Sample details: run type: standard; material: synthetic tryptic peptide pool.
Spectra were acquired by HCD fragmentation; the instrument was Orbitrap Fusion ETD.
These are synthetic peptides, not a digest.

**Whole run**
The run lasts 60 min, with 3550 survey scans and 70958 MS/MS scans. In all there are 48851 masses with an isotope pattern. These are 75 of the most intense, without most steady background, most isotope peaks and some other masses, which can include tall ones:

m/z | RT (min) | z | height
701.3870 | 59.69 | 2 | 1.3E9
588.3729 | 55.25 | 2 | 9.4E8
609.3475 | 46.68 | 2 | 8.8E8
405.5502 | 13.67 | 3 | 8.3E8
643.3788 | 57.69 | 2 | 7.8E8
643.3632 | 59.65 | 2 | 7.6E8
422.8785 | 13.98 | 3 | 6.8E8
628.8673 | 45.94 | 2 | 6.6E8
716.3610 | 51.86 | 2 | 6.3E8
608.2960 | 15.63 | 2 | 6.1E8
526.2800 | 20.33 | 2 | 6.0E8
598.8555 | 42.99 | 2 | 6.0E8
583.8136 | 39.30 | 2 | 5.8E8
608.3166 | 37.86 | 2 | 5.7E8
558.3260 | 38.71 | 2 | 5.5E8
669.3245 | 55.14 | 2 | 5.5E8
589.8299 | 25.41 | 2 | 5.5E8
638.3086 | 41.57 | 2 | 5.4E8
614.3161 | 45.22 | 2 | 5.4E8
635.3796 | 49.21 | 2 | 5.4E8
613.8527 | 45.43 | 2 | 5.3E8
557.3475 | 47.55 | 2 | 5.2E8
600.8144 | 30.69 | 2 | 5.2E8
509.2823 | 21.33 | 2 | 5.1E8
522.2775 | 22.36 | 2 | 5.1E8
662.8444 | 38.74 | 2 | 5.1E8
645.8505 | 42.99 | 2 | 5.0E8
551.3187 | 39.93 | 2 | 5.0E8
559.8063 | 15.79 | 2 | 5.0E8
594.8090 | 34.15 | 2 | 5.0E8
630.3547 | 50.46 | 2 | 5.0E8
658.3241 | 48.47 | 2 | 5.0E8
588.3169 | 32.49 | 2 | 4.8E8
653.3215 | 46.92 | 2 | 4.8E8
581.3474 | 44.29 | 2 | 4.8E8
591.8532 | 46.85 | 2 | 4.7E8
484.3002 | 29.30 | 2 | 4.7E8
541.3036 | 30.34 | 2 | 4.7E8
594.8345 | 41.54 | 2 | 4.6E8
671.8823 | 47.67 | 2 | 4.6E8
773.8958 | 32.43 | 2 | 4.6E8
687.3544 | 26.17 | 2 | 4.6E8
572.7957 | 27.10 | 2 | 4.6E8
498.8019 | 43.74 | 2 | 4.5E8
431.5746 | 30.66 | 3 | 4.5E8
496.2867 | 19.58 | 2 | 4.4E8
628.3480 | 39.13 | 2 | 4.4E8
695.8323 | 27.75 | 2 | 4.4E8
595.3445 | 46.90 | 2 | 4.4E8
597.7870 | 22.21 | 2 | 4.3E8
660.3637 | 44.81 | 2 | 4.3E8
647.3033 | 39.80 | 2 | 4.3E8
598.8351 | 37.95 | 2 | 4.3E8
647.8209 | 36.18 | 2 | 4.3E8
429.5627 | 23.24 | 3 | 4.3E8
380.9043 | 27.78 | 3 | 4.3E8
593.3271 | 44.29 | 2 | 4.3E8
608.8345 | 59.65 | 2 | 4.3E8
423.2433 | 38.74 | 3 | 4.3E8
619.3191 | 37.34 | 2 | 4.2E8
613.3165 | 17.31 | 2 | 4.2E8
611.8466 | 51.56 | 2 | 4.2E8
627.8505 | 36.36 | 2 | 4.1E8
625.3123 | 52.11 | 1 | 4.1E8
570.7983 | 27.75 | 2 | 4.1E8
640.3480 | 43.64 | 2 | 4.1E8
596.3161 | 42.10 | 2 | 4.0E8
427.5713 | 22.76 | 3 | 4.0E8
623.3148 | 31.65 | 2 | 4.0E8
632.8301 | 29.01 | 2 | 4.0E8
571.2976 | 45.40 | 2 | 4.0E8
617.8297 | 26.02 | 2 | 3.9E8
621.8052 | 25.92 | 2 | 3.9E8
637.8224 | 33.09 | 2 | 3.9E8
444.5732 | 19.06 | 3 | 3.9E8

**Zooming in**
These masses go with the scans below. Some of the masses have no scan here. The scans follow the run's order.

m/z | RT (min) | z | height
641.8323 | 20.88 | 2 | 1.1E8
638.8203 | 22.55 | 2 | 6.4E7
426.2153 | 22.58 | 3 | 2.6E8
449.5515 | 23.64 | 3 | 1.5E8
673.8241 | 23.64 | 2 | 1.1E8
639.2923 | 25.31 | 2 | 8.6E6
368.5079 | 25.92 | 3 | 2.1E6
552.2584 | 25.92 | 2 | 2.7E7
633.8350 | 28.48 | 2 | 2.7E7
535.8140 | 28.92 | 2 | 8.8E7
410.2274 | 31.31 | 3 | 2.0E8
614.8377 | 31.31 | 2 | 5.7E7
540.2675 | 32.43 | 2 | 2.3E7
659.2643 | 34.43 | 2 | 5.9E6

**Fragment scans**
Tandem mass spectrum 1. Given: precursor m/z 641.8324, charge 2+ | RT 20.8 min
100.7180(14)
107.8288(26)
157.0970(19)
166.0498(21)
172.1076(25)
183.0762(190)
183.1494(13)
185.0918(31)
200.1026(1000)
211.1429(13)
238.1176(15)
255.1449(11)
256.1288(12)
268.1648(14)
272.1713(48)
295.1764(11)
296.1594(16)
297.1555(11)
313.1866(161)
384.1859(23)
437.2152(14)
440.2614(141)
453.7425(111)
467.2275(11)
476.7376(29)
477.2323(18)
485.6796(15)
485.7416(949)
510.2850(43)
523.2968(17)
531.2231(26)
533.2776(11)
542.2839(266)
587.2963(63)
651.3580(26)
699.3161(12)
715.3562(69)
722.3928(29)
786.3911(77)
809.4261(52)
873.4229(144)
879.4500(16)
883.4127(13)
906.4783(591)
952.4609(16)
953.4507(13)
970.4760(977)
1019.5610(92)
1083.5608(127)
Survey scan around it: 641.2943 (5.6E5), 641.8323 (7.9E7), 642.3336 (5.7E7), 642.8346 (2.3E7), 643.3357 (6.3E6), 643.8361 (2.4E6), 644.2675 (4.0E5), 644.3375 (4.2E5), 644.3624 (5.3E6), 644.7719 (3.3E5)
What each peak is: 200.1026 b2; 970.4760 y9; 485.7416 y9²⁺; 906.4783 y9-CH4SO; 542.2839 y10²⁺; 183.0762 b2-NH3; 313.1866 b3; 873.4229 y8; 440.2614 y4; 1083.5608 y10; 453.7425 y9-CH4SO²⁺; 1019.5610 y10-CH4SO; 786.3911 y7; 715.3562 y6; 587.2963 y5; 809.4261 y8-CH4SO; 272.1713 y2; 510.2850 y10-CH4SO²⁺; 185.0918 internal PS; 722.3928 y7-CH4SO; 476.7376 y9-H2O²⁺; 651.3580 y6-CH4SO; 531.2231 internal PSAQM(+15.99); 172.1076 a2; 384.1859 internal PSAQ; 157.0970 internal PS-CO; 477.2323 y9-NH3²⁺; 523.2968 y5-CH4SO; 952.4609 y9-H2O; 296.1594 b3-NH3; 238.1176 internal PSA-H2O; 437.2152 y8²⁺; 183.1494 internal LP-CO; 211.1429 internal LP; 953.4507 y9-NH3; 256.1288 internal PSA; 295.1764 b3-H2O; 255.1449 y2-NH3; 533.2776 y10-H2O²⁺
Candidate peptides:
  AQLPSAQM(+15.99)PAPR [secure, 99%]

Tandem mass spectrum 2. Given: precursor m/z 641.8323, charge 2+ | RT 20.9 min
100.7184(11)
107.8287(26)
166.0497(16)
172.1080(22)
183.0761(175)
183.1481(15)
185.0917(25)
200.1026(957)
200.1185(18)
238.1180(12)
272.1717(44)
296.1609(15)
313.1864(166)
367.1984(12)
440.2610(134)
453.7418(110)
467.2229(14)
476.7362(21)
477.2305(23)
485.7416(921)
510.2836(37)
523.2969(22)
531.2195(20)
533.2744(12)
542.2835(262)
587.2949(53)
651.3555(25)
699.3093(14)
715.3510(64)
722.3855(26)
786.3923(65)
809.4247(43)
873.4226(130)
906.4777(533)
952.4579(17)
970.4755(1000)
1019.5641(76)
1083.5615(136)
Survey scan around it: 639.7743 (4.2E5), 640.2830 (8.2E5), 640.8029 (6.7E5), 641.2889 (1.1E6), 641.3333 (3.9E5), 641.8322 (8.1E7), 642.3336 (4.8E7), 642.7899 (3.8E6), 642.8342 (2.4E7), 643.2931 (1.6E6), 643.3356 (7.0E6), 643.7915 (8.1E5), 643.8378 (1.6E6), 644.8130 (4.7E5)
Same precursor as scan 1 and at about the same time. The peaks in common include scan 1's y5, y6, y7, y8, y9, y9²⁺, y10 and y10²⁺.
What each peak is: 970.4755 y9; 200.1026 b2; 485.7416 y9²⁺; 906.4777 y9-CH4SO; 542.2835 y10²⁺; 183.0761 b2-NH3; 313.1864 b3; 1083.5615 y10; 440.2610 y4; 873.4226 y8; 453.7418 y9-CH4SO²⁺; 1019.5641 y10-CH4SO; 786.3923 y7; 715.3510 y6; 587.2949 y5; 272.1717 y2; 809.4247 y8-CH4SO; 510.2836 y10-CH4SO²⁺; 722.3855 y7-CH4SO; 185.0917 internal PS; 651.3555 y6-CH4SO; 477.2305 y9-NH3²⁺; 523.2969 y5-CH4SO; 172.1080 a2; 476.7362 y9-H2O²⁺; 531.2195 internal PSAQM(+15.99); 952.4579 y9-H2O; 296.1609 b3-NH3; 533.2744 y10-H2O²⁺
Candidate peptides:
  AQLPSAQM(+15.99)PAPR [secure, 99%]

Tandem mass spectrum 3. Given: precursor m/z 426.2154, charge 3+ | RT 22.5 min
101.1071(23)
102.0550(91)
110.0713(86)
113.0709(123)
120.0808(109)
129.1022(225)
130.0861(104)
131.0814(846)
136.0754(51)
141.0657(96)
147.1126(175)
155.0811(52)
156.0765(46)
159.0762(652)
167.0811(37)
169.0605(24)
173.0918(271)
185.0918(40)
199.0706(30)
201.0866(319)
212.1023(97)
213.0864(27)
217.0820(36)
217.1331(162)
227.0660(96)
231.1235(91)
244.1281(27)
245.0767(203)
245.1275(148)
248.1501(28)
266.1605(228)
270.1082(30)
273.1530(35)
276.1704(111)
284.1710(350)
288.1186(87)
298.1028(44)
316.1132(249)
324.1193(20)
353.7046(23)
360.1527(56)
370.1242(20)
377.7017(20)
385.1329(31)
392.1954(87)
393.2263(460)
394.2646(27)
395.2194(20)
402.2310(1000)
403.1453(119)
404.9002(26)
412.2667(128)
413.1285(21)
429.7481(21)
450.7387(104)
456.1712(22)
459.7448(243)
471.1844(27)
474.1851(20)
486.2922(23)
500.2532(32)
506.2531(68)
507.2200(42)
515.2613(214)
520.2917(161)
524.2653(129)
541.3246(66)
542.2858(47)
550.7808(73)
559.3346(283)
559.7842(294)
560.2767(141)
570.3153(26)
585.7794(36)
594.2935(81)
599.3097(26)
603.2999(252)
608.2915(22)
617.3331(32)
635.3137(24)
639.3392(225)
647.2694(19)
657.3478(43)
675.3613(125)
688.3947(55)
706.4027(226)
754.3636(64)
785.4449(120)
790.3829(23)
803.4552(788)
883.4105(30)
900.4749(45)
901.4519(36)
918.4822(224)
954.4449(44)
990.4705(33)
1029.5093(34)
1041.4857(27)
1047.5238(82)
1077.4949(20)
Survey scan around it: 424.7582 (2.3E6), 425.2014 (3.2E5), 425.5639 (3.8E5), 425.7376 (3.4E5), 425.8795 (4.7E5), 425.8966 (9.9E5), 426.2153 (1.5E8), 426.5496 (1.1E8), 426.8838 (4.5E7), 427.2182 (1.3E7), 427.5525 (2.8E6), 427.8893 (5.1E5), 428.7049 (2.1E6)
What each peak is: 402.2310 y6²⁺; 131.0814 a2; 803.4552 y6; 159.0762 b2; 284.1710 y2; 201.0866 internal AE; 559.7842 y9²⁺; 559.3346 y4; 173.0918 internal AE-CO; 603.2999 y10²⁺; 316.1132 internal AED; 459.7448 y7²⁺; 266.1605 y2-H2O; 706.4027 y5; 129.1022 y1-H2O; 918.4822 y7; 515.2613 y8-H2O²⁺; 245.0767 internal ED; 147.1126 y1; 217.1331 internal PF-CO; 520.2917 internal PFFK; 245.1275 internal PF; 560.2767 y9²⁺+i; 524.2653 y8²⁺; 412.2667 y3; 403.1453 internal SAED; 276.1704 internal FK; 120.0808 F immonium; 450.7387 y7-H2O²⁺; 130.0861 y1-NH3; 212.1023 b3-H2O; 141.0657 b2-H2O; 227.0660 internal ED-H2O; 102.0550 E immonium; 288.1186 internal SAE; 392.1954 internal PFF; 110.0713 H immonium; 1047.5238 y8; 594.2935 y10-H2O²⁺; 550.7808 y9-H2O²⁺; 541.3246 y4-H2O; 360.1527 internal DPF; 900.4749 y7-H2O; 298.1028 internal AED-H2O; 657.3478 internal PFFKH; 507.2200 internal DPFF; 185.0918 internal DP-CO; 901.4519 y7-NH3; 217.0820 internal ED-CO; 1029.5093 y8-H2O; 270.1082 internal SAE-H2O; 213.0864 internal DP; 353.7046 y5²⁺; 101.1071 K immonium; 456.1712 b5-H2O; 474.1851 b5
Candidate peptides:
  ASAEDPFFKHK [secure, 99%]

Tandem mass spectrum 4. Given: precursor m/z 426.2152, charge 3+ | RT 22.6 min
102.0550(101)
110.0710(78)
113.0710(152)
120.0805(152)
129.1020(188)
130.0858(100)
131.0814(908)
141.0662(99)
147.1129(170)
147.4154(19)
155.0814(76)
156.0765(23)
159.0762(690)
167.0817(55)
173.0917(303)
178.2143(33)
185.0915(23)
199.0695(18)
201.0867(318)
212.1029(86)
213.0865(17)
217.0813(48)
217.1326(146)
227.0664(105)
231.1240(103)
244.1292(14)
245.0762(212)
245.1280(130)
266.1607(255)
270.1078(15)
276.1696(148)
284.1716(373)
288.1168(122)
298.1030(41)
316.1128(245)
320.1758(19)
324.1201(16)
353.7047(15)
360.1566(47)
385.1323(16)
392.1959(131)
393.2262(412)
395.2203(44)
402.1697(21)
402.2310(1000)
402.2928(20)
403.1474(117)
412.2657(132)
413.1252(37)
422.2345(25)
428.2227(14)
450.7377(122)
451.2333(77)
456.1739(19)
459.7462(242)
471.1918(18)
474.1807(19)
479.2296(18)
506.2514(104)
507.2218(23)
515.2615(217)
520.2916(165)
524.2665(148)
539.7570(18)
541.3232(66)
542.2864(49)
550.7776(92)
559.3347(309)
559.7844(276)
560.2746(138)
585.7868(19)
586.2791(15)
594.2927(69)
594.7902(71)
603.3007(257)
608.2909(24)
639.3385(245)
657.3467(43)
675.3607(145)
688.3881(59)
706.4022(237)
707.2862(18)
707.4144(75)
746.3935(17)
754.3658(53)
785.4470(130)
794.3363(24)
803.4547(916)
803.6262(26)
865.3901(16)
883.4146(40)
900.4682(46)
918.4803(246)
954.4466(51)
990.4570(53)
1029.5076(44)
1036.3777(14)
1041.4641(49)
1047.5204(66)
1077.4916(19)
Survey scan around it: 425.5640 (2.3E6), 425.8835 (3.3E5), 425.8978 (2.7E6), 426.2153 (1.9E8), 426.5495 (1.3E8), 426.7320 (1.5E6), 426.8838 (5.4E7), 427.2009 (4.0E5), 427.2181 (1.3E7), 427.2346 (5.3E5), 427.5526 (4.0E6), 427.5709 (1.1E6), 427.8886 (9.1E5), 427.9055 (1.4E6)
The same precursor as scan 3 and at about the same time. Shared peaks include scan 3's y6, y6²⁺, y7, y7²⁺, y8, y8²⁺, y9²⁺ and y10²⁺.
What each peak is: 402.2310 y6²⁺; 803.4547 y6; 131.0814 a2; 159.0762 b2; 284.1716 y2; 201.0867 internal AE; 559.3347 y4; 173.0917 internal AE-CO; 559.7844 y9²⁺; 603.3007 y10²⁺; 266.1607 y2-H2O; 918.4803 y7; 316.1128 internal AED; 459.7462 y7²⁺; 706.4022 y5; 515.2615 y8-H2O²⁺; 245.0762 internal ED; 129.1020 y1-H2O; 147.1129 y1; 520.2916 internal PFFK; 120.0805 F immonium; 276.1696 internal FK; 524.2665 y8²⁺; 217.1326 internal PF-CO; 412.2657 y3; 392.1959 internal PFF; 245.1280 internal PF; 450.7377 y7-H2O²⁺; 288.1168 internal SAE; 403.1474 internal SAED; 227.0664 internal ED-H2O; 102.0550 E immonium; 130.0858 y1-NH3; 141.0662 b2-H2O; 550.7776 y9-H2O²⁺; 212.1029 b3-H2O; 110.0710 H immonium; 451.2333 y7-NH3²⁺; 707.4144 y5+i; 594.7902 y10-NH3²⁺; 594.2927 y10-H2O²⁺; 541.3232 y4-H2O; 1047.5204 y8; 217.0813 internal ED-CO; 360.1566 internal DPF; 900.4682 y7-H2O; 1029.5076 y8-H2O; 657.3467 internal PFFKH; 298.1030 internal AED-H2O; 507.2218 internal DPFF; 185.0915 internal DP-CO; 474.1807 b5; 456.1739 b5-H2O; 213.0865 internal DP; 353.7047 y5²⁺; 270.1078 internal SAE-H2O
Candidate peptides:
  ASAEDPFFKHK [secure, 99%]

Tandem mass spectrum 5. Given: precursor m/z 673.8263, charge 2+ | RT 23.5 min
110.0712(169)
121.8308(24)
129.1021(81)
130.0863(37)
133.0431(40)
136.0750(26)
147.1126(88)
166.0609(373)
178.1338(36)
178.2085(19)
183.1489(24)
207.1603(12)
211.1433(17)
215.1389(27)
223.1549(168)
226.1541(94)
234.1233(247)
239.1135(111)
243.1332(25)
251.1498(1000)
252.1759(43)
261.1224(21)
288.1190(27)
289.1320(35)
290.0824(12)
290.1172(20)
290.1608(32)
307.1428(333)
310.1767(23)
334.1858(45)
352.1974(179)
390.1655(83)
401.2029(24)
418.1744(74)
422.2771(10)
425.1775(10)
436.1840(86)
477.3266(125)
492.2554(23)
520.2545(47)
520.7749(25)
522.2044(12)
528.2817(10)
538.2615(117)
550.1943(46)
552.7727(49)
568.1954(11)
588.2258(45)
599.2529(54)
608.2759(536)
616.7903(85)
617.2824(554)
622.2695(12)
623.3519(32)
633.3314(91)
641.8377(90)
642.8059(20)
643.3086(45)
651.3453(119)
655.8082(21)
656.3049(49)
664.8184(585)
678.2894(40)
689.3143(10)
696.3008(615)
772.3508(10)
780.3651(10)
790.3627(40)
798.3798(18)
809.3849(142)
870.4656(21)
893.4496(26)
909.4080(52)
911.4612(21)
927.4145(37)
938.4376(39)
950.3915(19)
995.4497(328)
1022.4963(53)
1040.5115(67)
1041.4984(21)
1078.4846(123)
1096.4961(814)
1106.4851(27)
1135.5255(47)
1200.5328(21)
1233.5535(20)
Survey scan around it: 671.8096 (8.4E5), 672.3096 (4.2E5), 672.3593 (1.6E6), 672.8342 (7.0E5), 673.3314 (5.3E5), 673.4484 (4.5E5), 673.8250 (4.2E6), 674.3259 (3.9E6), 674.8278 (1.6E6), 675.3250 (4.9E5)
What each peak is: 251.1498 b2; 1096.4961 y9; 696.3008 y5; 664.8184 precursor-H2O²⁺; 617.2824 y10²⁺; 608.2759 y10-H2O²⁺; 307.1428 y2; 995.4497 y8; 352.1974 b3; 110.0712 H immonium; 223.1549 a2; 809.3849 y6; 1078.4846 y9-H2O; 651.3453 b6; 538.2615 b5; 239.1135 internal HT; 633.3314 b6-H2O; 147.1126 y1; 436.1840 y3; 390.1655 internal PYE; 129.1021 y1-H2O; 418.1744 y3-H2O; 1040.5115 b9; 599.2529 y4; 1022.4963 b9-H2O; 520.2545 b5-H2O; 550.1943 internal PYEC(+57.02); 334.1858 b3-H2O; 133.0431 C(cam) immonium; 678.2894 y5-H2O; 130.0863 y1-NH3; 289.1320 y2-H2O; 623.3519 a6; 288.1190 internal TGE; 215.1389 internal EL-CO; 893.4496 b8-H2O; 136.0750 Y immonium; 243.1332 internal EL; 401.2029 internal TGEL; 183.1489 internal LP-CO; 911.4612 b8; 1041.4984 b9+i; 1200.5328 b10; 261.1224 internal PY; 1233.5535 y10; 290.1172 y2-NH3; 211.1433 internal LP; 290.0824 internal EC(+57.02); 425.1775 internal HTGE
Candidate peptides:
  IHTGELPYEC(+57.02)K [secure, 99%]

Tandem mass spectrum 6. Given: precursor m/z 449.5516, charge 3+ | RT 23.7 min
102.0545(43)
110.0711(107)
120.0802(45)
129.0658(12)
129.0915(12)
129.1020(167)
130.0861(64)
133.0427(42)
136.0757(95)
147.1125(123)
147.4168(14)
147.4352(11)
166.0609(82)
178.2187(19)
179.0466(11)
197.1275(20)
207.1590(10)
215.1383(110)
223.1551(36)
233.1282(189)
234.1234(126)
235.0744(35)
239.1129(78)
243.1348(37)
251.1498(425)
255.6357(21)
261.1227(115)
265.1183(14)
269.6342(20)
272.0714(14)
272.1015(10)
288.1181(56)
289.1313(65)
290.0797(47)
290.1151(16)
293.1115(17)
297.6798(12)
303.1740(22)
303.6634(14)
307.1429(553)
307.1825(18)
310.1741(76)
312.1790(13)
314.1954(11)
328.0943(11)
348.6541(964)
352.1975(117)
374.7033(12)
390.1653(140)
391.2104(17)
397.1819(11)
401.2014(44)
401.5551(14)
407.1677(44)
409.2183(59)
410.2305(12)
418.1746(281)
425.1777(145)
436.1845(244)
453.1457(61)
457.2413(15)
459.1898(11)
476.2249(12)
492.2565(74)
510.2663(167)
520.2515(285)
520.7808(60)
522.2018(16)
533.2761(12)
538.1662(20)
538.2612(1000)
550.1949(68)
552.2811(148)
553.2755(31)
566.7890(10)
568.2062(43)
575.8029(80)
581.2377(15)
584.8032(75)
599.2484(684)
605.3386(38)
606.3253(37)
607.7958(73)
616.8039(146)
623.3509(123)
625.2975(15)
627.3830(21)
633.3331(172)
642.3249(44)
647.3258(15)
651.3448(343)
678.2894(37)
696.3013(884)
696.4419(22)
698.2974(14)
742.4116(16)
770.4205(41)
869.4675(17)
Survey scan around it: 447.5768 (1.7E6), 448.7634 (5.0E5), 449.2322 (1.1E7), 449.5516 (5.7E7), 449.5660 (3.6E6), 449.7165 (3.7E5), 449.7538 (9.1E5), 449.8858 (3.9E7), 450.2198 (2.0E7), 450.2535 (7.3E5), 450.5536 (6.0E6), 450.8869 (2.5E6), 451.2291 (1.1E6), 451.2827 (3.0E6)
The same neutral mass as scan 5, at another charge and at about the same time. The peaks in common include that scan's b3, b5, b6, y1, y2, y3, y4 and y5.
What each peak is: 538.2612 b5; 348.6541 y5²⁺; 696.3013 y5; 599.2484 y4; 307.1429 y2; 251.1498 b2; 651.3448 b6; 520.2515 b5-H2O; 418.1746 y3-H2O; 436.1845 y3; 233.1282 internal PY-CO; 633.3331 b6-H2O; 129.1020 y1-H2O; 510.2663 a5; 425.1777 internal HTGE; 390.1653 internal PYE; 147.1125 y1; 623.3509 a6; 352.1975 b3; 261.1227 internal PY; 215.1383 internal EL-CO; 110.0711 H immonium; 136.0757 Y immonium; 239.1129 internal HT; 550.1949 internal PYEC(+57.02); 289.1313 y2-H2O; 130.0861 y1-NH3; 453.1457 internal YEC(+57.02); 409.2183 b4; 288.1181 internal TGE; 290.0797 internal EC(+57.02); 401.2014 internal TGEL; 102.0545 E immonium; 133.0427 C(cam) immonium; 678.2894 y5-H2O; 243.1348 internal EL; 223.1551 a2; 269.6342 b5²⁺; 391.2104 b4-H2O; 293.1115 internal YE; 290.1151 y2-NH3; 581.2377 y4-H2O; 272.0714 internal EC(+57.02)-H2O; 265.1183 internal YE-CO; 374.7033 b7²⁺
Candidate peptides:
  IHTGELPYEC(+57.02)K [secure, 99%]

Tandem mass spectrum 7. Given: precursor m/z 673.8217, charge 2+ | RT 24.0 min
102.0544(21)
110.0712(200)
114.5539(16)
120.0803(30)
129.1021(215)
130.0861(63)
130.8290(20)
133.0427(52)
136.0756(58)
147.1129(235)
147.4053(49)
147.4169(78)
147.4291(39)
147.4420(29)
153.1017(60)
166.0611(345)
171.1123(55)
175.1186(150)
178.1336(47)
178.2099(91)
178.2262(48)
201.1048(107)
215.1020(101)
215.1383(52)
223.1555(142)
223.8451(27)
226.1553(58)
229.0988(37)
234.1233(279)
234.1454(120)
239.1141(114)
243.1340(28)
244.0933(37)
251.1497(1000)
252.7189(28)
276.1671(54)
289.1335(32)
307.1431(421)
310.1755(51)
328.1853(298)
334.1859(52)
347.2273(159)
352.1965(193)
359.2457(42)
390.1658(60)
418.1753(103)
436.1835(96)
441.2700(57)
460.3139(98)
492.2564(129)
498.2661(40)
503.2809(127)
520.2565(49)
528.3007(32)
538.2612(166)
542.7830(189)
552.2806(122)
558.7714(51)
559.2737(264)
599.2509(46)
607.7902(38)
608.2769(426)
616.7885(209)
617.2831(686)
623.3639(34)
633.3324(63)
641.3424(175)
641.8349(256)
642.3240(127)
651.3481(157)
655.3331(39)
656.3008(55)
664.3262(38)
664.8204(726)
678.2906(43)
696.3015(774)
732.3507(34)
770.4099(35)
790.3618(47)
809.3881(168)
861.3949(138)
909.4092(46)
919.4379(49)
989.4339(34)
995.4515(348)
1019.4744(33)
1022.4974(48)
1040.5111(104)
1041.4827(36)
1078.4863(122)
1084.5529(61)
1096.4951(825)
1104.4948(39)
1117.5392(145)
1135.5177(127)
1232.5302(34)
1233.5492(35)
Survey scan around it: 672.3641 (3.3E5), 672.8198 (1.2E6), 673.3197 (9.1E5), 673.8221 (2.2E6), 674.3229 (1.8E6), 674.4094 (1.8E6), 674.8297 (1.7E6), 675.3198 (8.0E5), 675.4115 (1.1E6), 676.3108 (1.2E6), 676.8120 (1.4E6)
Same neutral mass as scan 6, at another charge and at about the same time. Shared peaks include scan 6's b3, b5, b6, y1, y2, y3, y4 and y5.
What each peak is: 251.1497 b2; 1096.4951 y9; 696.3015 y5; 664.8204 precursor-H2O²⁺; 617.2831 y10²⁺; 608.2769 y10-H2O²⁺; 307.1431 y2; 995.4515 y8; 147.1129 y1; 129.1021 y1-H2O; 110.0712 H immonium; 352.1965 b3; 809.3881 y6; 538.2612 b5; 651.3481 b6; 223.1555 a2; 1078.4863 y9-H2O; 239.1141 internal HT; 1040.5111 b9; 418.1753 y3-H2O; 436.1835 y3; 633.3324 b6-H2O; 130.0861 y1-NH3; 390.1658 internal PYE; 136.0756 Y immonium; 133.0427 C(cam) immonium; 334.1859 b3-H2O; 215.1383 internal EL-CO; 520.2565 b5-H2O; 1022.4974 b9-H2O; 599.2509 y4; 678.2906 y5-H2O; 1233.5492 y10; 289.1335 y2-H2O; 243.1340 internal EL; 102.0544 E immonium
Candidate peptides:
  IHTGELPYEC(+57.02)K [secure, 99%]

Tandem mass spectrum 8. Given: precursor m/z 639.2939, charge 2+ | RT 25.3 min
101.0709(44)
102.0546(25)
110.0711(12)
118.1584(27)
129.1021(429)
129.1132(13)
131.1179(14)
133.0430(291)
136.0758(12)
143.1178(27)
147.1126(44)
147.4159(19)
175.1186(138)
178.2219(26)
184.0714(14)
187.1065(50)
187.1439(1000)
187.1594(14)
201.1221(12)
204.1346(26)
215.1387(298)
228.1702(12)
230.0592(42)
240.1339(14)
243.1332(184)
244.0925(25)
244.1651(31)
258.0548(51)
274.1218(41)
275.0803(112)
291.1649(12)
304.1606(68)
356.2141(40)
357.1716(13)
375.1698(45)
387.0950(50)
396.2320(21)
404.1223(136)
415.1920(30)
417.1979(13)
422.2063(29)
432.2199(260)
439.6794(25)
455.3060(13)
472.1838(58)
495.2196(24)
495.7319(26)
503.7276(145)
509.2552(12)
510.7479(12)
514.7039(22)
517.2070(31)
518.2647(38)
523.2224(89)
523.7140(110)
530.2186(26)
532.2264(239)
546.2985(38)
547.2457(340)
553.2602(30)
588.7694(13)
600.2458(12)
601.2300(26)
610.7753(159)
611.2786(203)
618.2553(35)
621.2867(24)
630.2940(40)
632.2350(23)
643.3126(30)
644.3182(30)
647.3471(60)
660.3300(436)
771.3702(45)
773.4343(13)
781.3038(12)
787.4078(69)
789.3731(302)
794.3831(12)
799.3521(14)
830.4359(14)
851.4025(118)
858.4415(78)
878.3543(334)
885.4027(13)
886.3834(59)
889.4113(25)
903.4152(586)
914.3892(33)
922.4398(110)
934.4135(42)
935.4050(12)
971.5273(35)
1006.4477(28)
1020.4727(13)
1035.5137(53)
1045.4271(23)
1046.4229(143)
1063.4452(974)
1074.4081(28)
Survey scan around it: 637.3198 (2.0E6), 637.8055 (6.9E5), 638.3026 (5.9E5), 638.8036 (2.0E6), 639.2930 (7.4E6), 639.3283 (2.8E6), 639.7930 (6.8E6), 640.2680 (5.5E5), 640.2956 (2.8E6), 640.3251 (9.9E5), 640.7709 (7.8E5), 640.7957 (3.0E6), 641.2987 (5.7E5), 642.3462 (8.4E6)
What each peak is: 187.1439 a2; 1063.4452 y8; 903.4152 y7; 660.3300 y5; 547.2457 y4; 789.3731 y6; 215.1387 b2; 133.0430 C(cam) immonium; 432.2199 y3; 532.2264 y8²⁺; 243.1332 internal EL; 1046.4229 y8-NH3; 175.1186 y1; 404.1223 internal C(+57.02)NE; 275.0803 internal C(+57.02)N; 523.7140 y8-NH3²⁺; 523.2224 y8-H2O²⁺; 304.1606 y2; 886.3834 y7-NH3; 472.1838 b4-NH3; 375.1698 b3; 101.0709 Q immonium; 274.1218 internal LC(+57.02); 618.2553 b5; 517.2070 internal LC(+57.02)NE; 415.1920 y3-NH3; 530.2186 y4-NH3; 601.2300 b5-NH3; 244.0925 internal NE; 102.0546 E immonium; 1045.4271 y8-H2O; 885.4027 y7-H2O; 588.7694 y9²⁺; 357.1716 internal NEL; 129.1132 R immonium; 600.2458 b5-H2O
Candidate peptides:
  TLC(+57.02)NELDQER [secure, 99%]

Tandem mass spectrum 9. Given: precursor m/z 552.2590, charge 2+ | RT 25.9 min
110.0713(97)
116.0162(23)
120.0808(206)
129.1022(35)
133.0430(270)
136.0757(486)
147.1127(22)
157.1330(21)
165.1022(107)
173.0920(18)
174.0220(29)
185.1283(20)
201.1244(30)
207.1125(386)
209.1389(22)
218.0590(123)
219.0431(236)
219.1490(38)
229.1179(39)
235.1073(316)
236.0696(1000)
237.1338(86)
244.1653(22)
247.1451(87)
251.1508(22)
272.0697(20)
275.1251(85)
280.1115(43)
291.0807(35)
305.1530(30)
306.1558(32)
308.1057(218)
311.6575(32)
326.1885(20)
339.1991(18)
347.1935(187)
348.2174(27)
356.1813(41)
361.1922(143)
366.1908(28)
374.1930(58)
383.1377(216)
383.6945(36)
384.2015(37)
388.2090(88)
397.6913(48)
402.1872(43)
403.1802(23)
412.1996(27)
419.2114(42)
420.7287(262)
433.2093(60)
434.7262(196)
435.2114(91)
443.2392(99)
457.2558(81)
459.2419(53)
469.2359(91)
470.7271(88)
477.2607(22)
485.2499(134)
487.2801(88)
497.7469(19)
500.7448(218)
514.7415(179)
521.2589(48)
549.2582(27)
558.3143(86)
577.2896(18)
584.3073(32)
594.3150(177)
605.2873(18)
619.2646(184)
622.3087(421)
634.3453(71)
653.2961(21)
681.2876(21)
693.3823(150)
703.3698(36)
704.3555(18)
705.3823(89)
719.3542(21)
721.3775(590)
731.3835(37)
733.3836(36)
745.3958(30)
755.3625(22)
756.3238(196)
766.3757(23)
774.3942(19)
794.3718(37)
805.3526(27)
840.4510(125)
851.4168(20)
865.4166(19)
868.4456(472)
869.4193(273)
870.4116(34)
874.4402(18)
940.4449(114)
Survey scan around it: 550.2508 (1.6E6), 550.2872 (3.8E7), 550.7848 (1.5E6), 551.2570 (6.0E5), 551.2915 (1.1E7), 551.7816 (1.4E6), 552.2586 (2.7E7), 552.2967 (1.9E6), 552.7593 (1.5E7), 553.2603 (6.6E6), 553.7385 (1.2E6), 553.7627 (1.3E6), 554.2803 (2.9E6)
What each peak is: 236.0696 y2; 721.3775 b6; 136.0757 Y immonium; 868.4456 b7; 622.3087 b5; 207.1125 a2; 235.1073 b2; 133.0430 C(cam) immonium; 308.1057 internal FC(+57.02); 383.1377 y3; 120.0808 F immonium; 756.3238 y6; 434.7262 b7²⁺; 619.2646 y5; 514.7415 b8²⁺; 594.3150 a5; 693.3823 a6; 361.1922 b6²⁺; 485.2499 b4; 840.4510 a7; 218.0590 y2-H2O; 940.4449 y8; 110.0713 H immonium; 435.2114 y7²⁺; 388.2090 internal LHH; 487.2801 internal LHHV; 470.7271 y8²⁺; 247.1451 internal VF; 237.1338 internal HV; 275.1251 internal HH; 457.2558 a4; 374.1930 internal HHV; 459.2419 internal ALHH; 521.2589 internal HHVF; 280.1115 internal FC(+57.02)-CO; 219.1490 internal VF-CO; 384.2015 internal HVF; 703.3698 b6-H2O; 311.6575 b5²⁺; 251.1508 internal LH; 209.1389 internal HV-CO; 157.1330 internal AL-CO; 185.1283 internal AL
Candidate peptides:
  YALHHVFC(+57.02)G [secure, 99%]

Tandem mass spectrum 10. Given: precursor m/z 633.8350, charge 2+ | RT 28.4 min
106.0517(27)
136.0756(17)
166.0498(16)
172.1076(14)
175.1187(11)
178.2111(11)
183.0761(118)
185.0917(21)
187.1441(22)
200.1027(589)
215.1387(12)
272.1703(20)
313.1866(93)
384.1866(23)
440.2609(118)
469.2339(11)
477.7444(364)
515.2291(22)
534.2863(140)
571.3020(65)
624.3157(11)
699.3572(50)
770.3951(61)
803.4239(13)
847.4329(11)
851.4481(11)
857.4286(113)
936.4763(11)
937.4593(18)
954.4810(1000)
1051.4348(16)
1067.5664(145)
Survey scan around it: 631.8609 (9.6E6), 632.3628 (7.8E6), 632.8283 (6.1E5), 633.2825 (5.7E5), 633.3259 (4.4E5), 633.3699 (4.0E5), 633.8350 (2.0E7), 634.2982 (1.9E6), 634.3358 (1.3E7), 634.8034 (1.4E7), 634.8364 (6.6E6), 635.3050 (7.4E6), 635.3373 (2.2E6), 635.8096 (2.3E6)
Compared with scan 2, this peptide measures about 15.99 Da lighter. The peaks in common include scan 2's b2, b3, y2 and y4. Moved by the same mass: that scan's y5 to 571.3020, y6 to 699.3572, y7 to 770.3951, y8 to 857.4286, y9 to 954.4810.
What each peak is: 954.4810 y9; 200.1027 b2; 477.7444 y9²⁺; 1067.5664 y10; 534.2863 y10²⁺; 183.0761 b2-NH3; 440.2609 y4; 857.4286 y8; 313.1866 b3; 571.3020 y5; 770.3951 y7; 699.3572 y6; 384.1866 internal PSAQ; 515.2291 internal PSAQM; 185.0917 internal PS; 272.1703 y2; 937.4593 y9-NH3; 172.1076 a2; 936.4763 y9-H2O; 469.2339 y9-NH3²⁺; 175.1187 y1
Candidate peptides:
  AQLPSAQMPAPR [secure, 99%]

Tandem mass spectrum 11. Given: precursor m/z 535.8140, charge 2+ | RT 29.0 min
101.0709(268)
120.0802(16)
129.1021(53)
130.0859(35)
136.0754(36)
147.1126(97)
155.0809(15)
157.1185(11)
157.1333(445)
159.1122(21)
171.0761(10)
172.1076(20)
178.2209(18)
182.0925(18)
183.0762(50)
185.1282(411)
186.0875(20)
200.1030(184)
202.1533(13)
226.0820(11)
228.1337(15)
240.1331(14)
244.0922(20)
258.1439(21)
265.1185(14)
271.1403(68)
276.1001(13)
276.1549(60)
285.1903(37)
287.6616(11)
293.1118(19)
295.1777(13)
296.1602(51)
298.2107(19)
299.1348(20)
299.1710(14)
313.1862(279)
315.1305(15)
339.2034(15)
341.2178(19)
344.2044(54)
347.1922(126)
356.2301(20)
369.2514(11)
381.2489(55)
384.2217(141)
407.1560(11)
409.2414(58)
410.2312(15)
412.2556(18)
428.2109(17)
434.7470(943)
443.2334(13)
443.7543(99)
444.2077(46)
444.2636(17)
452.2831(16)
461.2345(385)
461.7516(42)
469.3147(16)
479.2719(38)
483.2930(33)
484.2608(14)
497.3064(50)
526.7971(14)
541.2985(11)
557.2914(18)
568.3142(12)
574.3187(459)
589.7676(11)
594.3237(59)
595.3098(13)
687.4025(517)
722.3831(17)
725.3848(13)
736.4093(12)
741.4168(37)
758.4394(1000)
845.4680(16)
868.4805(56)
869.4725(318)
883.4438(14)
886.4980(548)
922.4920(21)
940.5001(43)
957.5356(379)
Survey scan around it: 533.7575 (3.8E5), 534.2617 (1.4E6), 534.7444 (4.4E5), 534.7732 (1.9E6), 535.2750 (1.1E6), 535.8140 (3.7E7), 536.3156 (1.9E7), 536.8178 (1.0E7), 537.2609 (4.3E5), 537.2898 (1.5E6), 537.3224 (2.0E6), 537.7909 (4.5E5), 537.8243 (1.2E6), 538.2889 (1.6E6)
What each peak is: 758.4394 y7; 434.7470 y8-H2O²⁺; 886.4980 y8; 687.4025 y6; 574.3187 y5; 157.1333 a2; 185.1282 b2; 461.2345 y4; 957.5356 y9; 869.4725 y8-NH3; 313.1862 b3; 101.0709 Q immonium; 200.1030 internal AQ; 384.2217 b4; 347.1922 y3; 443.7543 y8²⁺; 147.1126 y1; 271.1403 internal AQA; 276.1549 y2; 868.4805 y8-H2O; 344.2044 y6²⁺; 129.1021 y1-H2O; 296.1602 b3-NH3; 497.3064 b5; 444.2077 y4-NH3; 940.5001 y9-NH3; 479.2719 y9²⁺; 741.4168 y7-NH3; 285.1903 a3; 130.0859 y1-NH3; 258.1439 y2-H2O; 172.1076 internal AQ-CO; 186.0875 internal NA; 356.2301 a4; 341.2178 internal LLN; 298.2107 internal ALL; 557.2914 y5-NH3; 412.2556 internal ALLN; 428.2109 internal LNAE; 444.2636 y8²⁺+i; 469.3147 a5; 228.1337 internal LN; 315.1305 internal NAE; 299.1710 internal LNA; 295.1777 b3-H2O; 287.6616 y5²⁺
Candidate peptides:
  LAQALLNAEK [secure, 99%]

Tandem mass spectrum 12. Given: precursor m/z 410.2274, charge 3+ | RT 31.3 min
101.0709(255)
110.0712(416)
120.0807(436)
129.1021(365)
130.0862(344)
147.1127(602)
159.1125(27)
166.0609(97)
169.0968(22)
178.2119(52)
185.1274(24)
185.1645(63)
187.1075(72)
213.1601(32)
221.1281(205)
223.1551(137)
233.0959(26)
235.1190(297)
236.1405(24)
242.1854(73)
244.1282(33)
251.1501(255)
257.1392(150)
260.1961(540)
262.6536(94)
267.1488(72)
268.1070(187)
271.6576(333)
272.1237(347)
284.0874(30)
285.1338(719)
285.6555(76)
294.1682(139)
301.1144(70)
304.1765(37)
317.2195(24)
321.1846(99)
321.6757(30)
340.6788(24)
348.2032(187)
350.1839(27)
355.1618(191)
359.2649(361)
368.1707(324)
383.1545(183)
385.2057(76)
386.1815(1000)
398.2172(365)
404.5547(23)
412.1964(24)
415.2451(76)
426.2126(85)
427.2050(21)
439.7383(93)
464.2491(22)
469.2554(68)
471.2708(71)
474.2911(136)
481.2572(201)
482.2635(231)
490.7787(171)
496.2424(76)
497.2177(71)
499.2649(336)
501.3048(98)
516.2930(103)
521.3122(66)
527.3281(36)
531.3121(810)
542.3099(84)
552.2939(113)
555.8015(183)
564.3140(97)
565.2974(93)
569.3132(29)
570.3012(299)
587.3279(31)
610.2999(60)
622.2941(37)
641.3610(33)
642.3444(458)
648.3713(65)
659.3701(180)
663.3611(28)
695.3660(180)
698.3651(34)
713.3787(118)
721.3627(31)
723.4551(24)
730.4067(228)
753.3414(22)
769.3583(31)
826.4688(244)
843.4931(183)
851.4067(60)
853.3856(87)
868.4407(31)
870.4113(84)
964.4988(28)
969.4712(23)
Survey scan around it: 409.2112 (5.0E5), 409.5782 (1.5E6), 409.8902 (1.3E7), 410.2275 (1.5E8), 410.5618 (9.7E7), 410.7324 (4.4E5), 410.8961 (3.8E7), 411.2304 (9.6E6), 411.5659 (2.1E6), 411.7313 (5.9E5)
What each peak is: 386.1815 b3; 531.3121 y5; 285.1338 internal FH; 147.1127 y1; 260.1961 y2; 642.3444 y6-NH3; 120.0807 F immonium; 110.0712 H immonium; 129.1021 y1-H2O; 398.2172 internal FHL; 359.2649 y3; 272.1237 internal GDV; 130.0862 y1-NH3; 499.2649 b4; 368.1707 b3-H2O; 570.3012 b5; 101.0709 Q immonium; 251.1501 internal HL; 826.4688 y8-NH3; 482.2635 y9-NH3²⁺; 730.4067 y7; 221.1281 a2; 481.2572 b4-H2O; 843.4931 y8; 555.8015 y10-NH3²⁺; 659.3701 y6; 490.7787 y9²⁺; 257.1392 internal FH-CO; 223.1551 internal HL-CO; 474.2911 y4; 713.3787 y7-NH3; 552.2939 b5-H2O; 321.1846 y6-H2O²⁺; 564.3140 y10²⁺; 853.3856 b8-NH3; 870.4113 b8; 542.3099 a5; 285.6555 b5²⁺; 385.2057 internal GDVL; 242.1854 y2-H2O; 471.2708 a4; 301.1144 internal QGD; 469.2554 internal FHLA; 185.1645 internal VL-CO; 698.3651 b6; 641.3610 y6-H2O; 213.1601 internal VL; 321.6757 y6-NH3²⁺; 340.6788 b6-H2O²⁺; 185.1274 internal LA; 969.4712 b9; 404.5547 precursor-NH3³⁺
Candidate peptides:
  TFHLAQGDVLK [secure, 99%]

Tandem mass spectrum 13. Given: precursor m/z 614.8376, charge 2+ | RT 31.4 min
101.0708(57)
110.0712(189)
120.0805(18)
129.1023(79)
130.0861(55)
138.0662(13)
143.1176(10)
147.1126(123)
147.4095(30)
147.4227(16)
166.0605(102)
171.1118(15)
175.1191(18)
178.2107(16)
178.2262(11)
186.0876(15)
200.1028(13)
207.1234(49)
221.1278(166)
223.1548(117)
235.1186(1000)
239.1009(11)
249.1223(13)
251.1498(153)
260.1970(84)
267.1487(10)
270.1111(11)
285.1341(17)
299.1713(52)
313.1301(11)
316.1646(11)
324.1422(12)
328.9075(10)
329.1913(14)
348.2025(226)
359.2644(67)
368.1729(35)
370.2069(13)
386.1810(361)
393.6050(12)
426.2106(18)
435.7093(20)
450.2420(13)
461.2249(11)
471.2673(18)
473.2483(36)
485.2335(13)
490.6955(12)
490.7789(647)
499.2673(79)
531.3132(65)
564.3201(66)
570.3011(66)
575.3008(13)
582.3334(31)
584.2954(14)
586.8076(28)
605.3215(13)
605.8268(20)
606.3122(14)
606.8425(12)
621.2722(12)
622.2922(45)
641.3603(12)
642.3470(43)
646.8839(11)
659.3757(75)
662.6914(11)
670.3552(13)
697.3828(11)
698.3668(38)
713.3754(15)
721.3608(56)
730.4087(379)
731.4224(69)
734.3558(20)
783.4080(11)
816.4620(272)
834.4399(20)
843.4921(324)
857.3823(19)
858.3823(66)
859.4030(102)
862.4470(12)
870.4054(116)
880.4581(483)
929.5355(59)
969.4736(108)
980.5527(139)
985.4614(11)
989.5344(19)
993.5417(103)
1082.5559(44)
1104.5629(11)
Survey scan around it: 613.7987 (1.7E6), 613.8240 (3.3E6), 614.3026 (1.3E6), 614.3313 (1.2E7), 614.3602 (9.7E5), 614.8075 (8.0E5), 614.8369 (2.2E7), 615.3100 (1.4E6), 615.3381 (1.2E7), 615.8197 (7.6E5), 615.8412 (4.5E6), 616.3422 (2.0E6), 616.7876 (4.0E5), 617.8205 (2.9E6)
Same neutral mass as scan 12, in a different charge state and at about the same time. The peaks in common include scan 12's y2, y3, y5, y6, y7, y8, y9²⁺ and y10²⁺.
What each peak is: 490.7789 y9²⁺; 730.4087 y7; 386.1810 b3; 843.4921 y8; 110.0712 H immonium; 221.1278 a2; 251.1498 internal HL; 980.5527 y9; 147.1126 y1; 223.1548 internal HL-CO; 870.4054 b8; 969.4736 b9; 260.1970 y2; 499.2673 b4; 129.1023 y1-H2O; 659.3757 y6; 731.4224 y7+i; 359.2644 y3; 570.3011 b5; 564.3201 y10²⁺; 531.3132 y5; 101.0708 Q immonium; 130.0861 y1-NH3; 1082.5559 b10; 642.3470 y6-NH3; 698.3668 b6; 368.1729 b3-H2O; 605.8268 precursor-H2O²⁺; 435.7093 b8²⁺; 120.0805 F immonium; 471.2673 a4; 285.1341 internal FH; 713.3754 y7-NH3; 186.0876 internal QG; 485.2335 b9²⁺; 200.1028 internal AQ; 450.2420 internal HLAQ; 370.2069 internal LAQG; 249.1223 b2; 641.3603 y6-H2O
Candidate peptides:
  TFHLAQGDVLK [secure, 99%]

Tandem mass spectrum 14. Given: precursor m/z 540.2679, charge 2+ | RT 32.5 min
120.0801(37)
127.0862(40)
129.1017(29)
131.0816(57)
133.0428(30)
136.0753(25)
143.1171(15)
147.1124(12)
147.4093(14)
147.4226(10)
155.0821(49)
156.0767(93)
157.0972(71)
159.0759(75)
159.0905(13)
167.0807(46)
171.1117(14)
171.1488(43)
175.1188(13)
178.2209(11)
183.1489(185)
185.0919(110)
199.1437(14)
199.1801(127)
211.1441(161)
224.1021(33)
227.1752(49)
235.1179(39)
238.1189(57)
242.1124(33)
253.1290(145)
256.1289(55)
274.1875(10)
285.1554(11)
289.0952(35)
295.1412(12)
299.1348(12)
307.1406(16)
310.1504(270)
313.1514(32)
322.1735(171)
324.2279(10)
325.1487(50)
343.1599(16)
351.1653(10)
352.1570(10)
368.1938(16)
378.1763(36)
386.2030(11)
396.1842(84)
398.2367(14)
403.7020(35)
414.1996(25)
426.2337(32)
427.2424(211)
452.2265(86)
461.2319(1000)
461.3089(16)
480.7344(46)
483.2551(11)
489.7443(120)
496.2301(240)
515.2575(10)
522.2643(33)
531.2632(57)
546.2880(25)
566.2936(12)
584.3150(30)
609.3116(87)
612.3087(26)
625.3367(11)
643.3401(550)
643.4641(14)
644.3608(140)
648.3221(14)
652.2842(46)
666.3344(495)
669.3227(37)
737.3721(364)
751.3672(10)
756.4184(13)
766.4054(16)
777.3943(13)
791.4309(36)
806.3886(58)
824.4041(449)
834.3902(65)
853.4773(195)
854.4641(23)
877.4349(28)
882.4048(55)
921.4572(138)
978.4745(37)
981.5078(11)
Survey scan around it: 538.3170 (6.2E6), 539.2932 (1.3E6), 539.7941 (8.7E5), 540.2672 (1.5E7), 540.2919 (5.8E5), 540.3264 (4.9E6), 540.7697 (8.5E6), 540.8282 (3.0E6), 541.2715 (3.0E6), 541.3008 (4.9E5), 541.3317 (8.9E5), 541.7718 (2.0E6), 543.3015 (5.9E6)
What each peak is: 461.2319 y9²⁺; 666.3344 y6; 824.4041 y8; 737.3721 y7; 310.1504 y3; 496.2301 y4; 253.1290 y2; 921.4572 y9; 489.7443 y10²⁺; 185.0919 internal PS; 156.0767 y1; 609.3116 y5; 452.2265 y9-H2O²⁺; 396.1842 b5-H2O; 159.0759 b2; 157.0972 internal PS-CO; 806.3886 y8-H2O; 131.0816 a2; 531.2632 precursor-H2O²⁺; 238.1189 b3-H2O; 256.1289 b3; 325.1487 b4-H2O; 155.0821 internal GP; 167.0807 internal PS-H2O; 480.7344 y10-H2O²⁺; 127.0862 internal GP-CO; 235.1179 y2-H2O; 978.4745 y10; 403.7020 y8-H2O²⁺; 242.1124 internal GPS; 224.1021 internal GPS-H2O; 426.2337 internal PSAGL; 313.1514 internal GPSA; 612.3087 internal PSAGLW; 414.1996 b5; 343.1599 b4; 143.1171 internal GL-CO; 171.1117 internal GL; 159.0905 W immonium; 566.2936 b7-H2O; 386.2030 a5
Candidate peptides:
  TGPSAGLWGPH [secure, 99%]

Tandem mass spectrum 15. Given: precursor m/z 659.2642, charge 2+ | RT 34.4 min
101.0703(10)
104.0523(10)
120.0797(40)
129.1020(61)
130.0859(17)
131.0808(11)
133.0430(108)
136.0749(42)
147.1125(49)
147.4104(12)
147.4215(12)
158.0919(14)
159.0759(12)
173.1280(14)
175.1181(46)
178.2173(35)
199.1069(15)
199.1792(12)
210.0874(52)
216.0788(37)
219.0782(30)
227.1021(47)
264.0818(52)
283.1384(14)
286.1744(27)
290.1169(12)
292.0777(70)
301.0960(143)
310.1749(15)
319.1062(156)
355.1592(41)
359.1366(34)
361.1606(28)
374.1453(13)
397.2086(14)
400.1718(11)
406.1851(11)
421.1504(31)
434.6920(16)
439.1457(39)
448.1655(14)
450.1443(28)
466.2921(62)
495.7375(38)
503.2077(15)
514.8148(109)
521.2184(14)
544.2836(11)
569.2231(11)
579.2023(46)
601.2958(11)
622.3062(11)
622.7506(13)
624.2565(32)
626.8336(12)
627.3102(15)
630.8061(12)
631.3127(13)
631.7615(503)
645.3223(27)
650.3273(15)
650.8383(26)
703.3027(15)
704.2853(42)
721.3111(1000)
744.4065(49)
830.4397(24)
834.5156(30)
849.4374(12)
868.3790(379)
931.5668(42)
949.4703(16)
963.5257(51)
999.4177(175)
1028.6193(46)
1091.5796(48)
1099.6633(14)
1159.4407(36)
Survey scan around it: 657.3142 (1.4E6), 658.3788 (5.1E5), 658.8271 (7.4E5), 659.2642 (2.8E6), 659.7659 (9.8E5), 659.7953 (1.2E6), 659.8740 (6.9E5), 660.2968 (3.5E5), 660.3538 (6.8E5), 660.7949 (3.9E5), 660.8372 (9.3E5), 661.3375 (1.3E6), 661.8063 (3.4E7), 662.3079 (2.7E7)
What each peak is: 721.3111 y6; 868.3790 y7; 999.4177 y8; 319.1062 b3; 301.0960 b3-H2O; 133.0430 C(cam) immonium; 292.0777 internal C(+57.02)M; 264.0818 internal C(+57.02)M-CO; 579.2023 b5-H2O; 175.1181 y1; 704.2853 y6-NH3; 120.0797 F immonium; 439.1457 internal C(+57.02)MF; 1159.4407 y9; 624.2565 y5; 219.0782 internal SM; 361.1606 y6²⁺; 450.1443 b4; 434.6920 y7²⁺; 703.3027 y6-H2O; 158.0919 y1-NH3; 159.0759 b2; 406.1851 y3; 131.0808 a2; 104.0523 M immonium
Candidate peptides:
  GTC(+57.02)MFPSMC(+57.02)AR [secure, 99%]

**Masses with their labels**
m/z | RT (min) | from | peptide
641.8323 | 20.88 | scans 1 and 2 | AQLPSAQM(+15.99)PAPR
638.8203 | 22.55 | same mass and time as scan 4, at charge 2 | ASAEDPFFKHK
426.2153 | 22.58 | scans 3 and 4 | ASAEDPFFKHK
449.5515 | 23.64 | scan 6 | IHTGELPYEC(+57.02)K
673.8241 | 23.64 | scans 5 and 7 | IHTGELPYEC(+57.02)K
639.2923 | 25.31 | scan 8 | TLC(+57.02)NELDQER
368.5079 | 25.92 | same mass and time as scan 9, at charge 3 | YALHHVFC(+57.02)G
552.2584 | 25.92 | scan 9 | YALHHVFC(+57.02)G
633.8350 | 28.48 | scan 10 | AQLPSAQMPAPR
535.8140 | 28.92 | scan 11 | LAQALLNAEK
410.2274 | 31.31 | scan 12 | TFHLAQGDVLK
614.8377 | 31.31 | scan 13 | TFHLAQGDVLK
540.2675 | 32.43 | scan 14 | TGPSAGLWGPH
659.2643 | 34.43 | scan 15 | GTC(+57.02)MFPSMC(+57.02)AR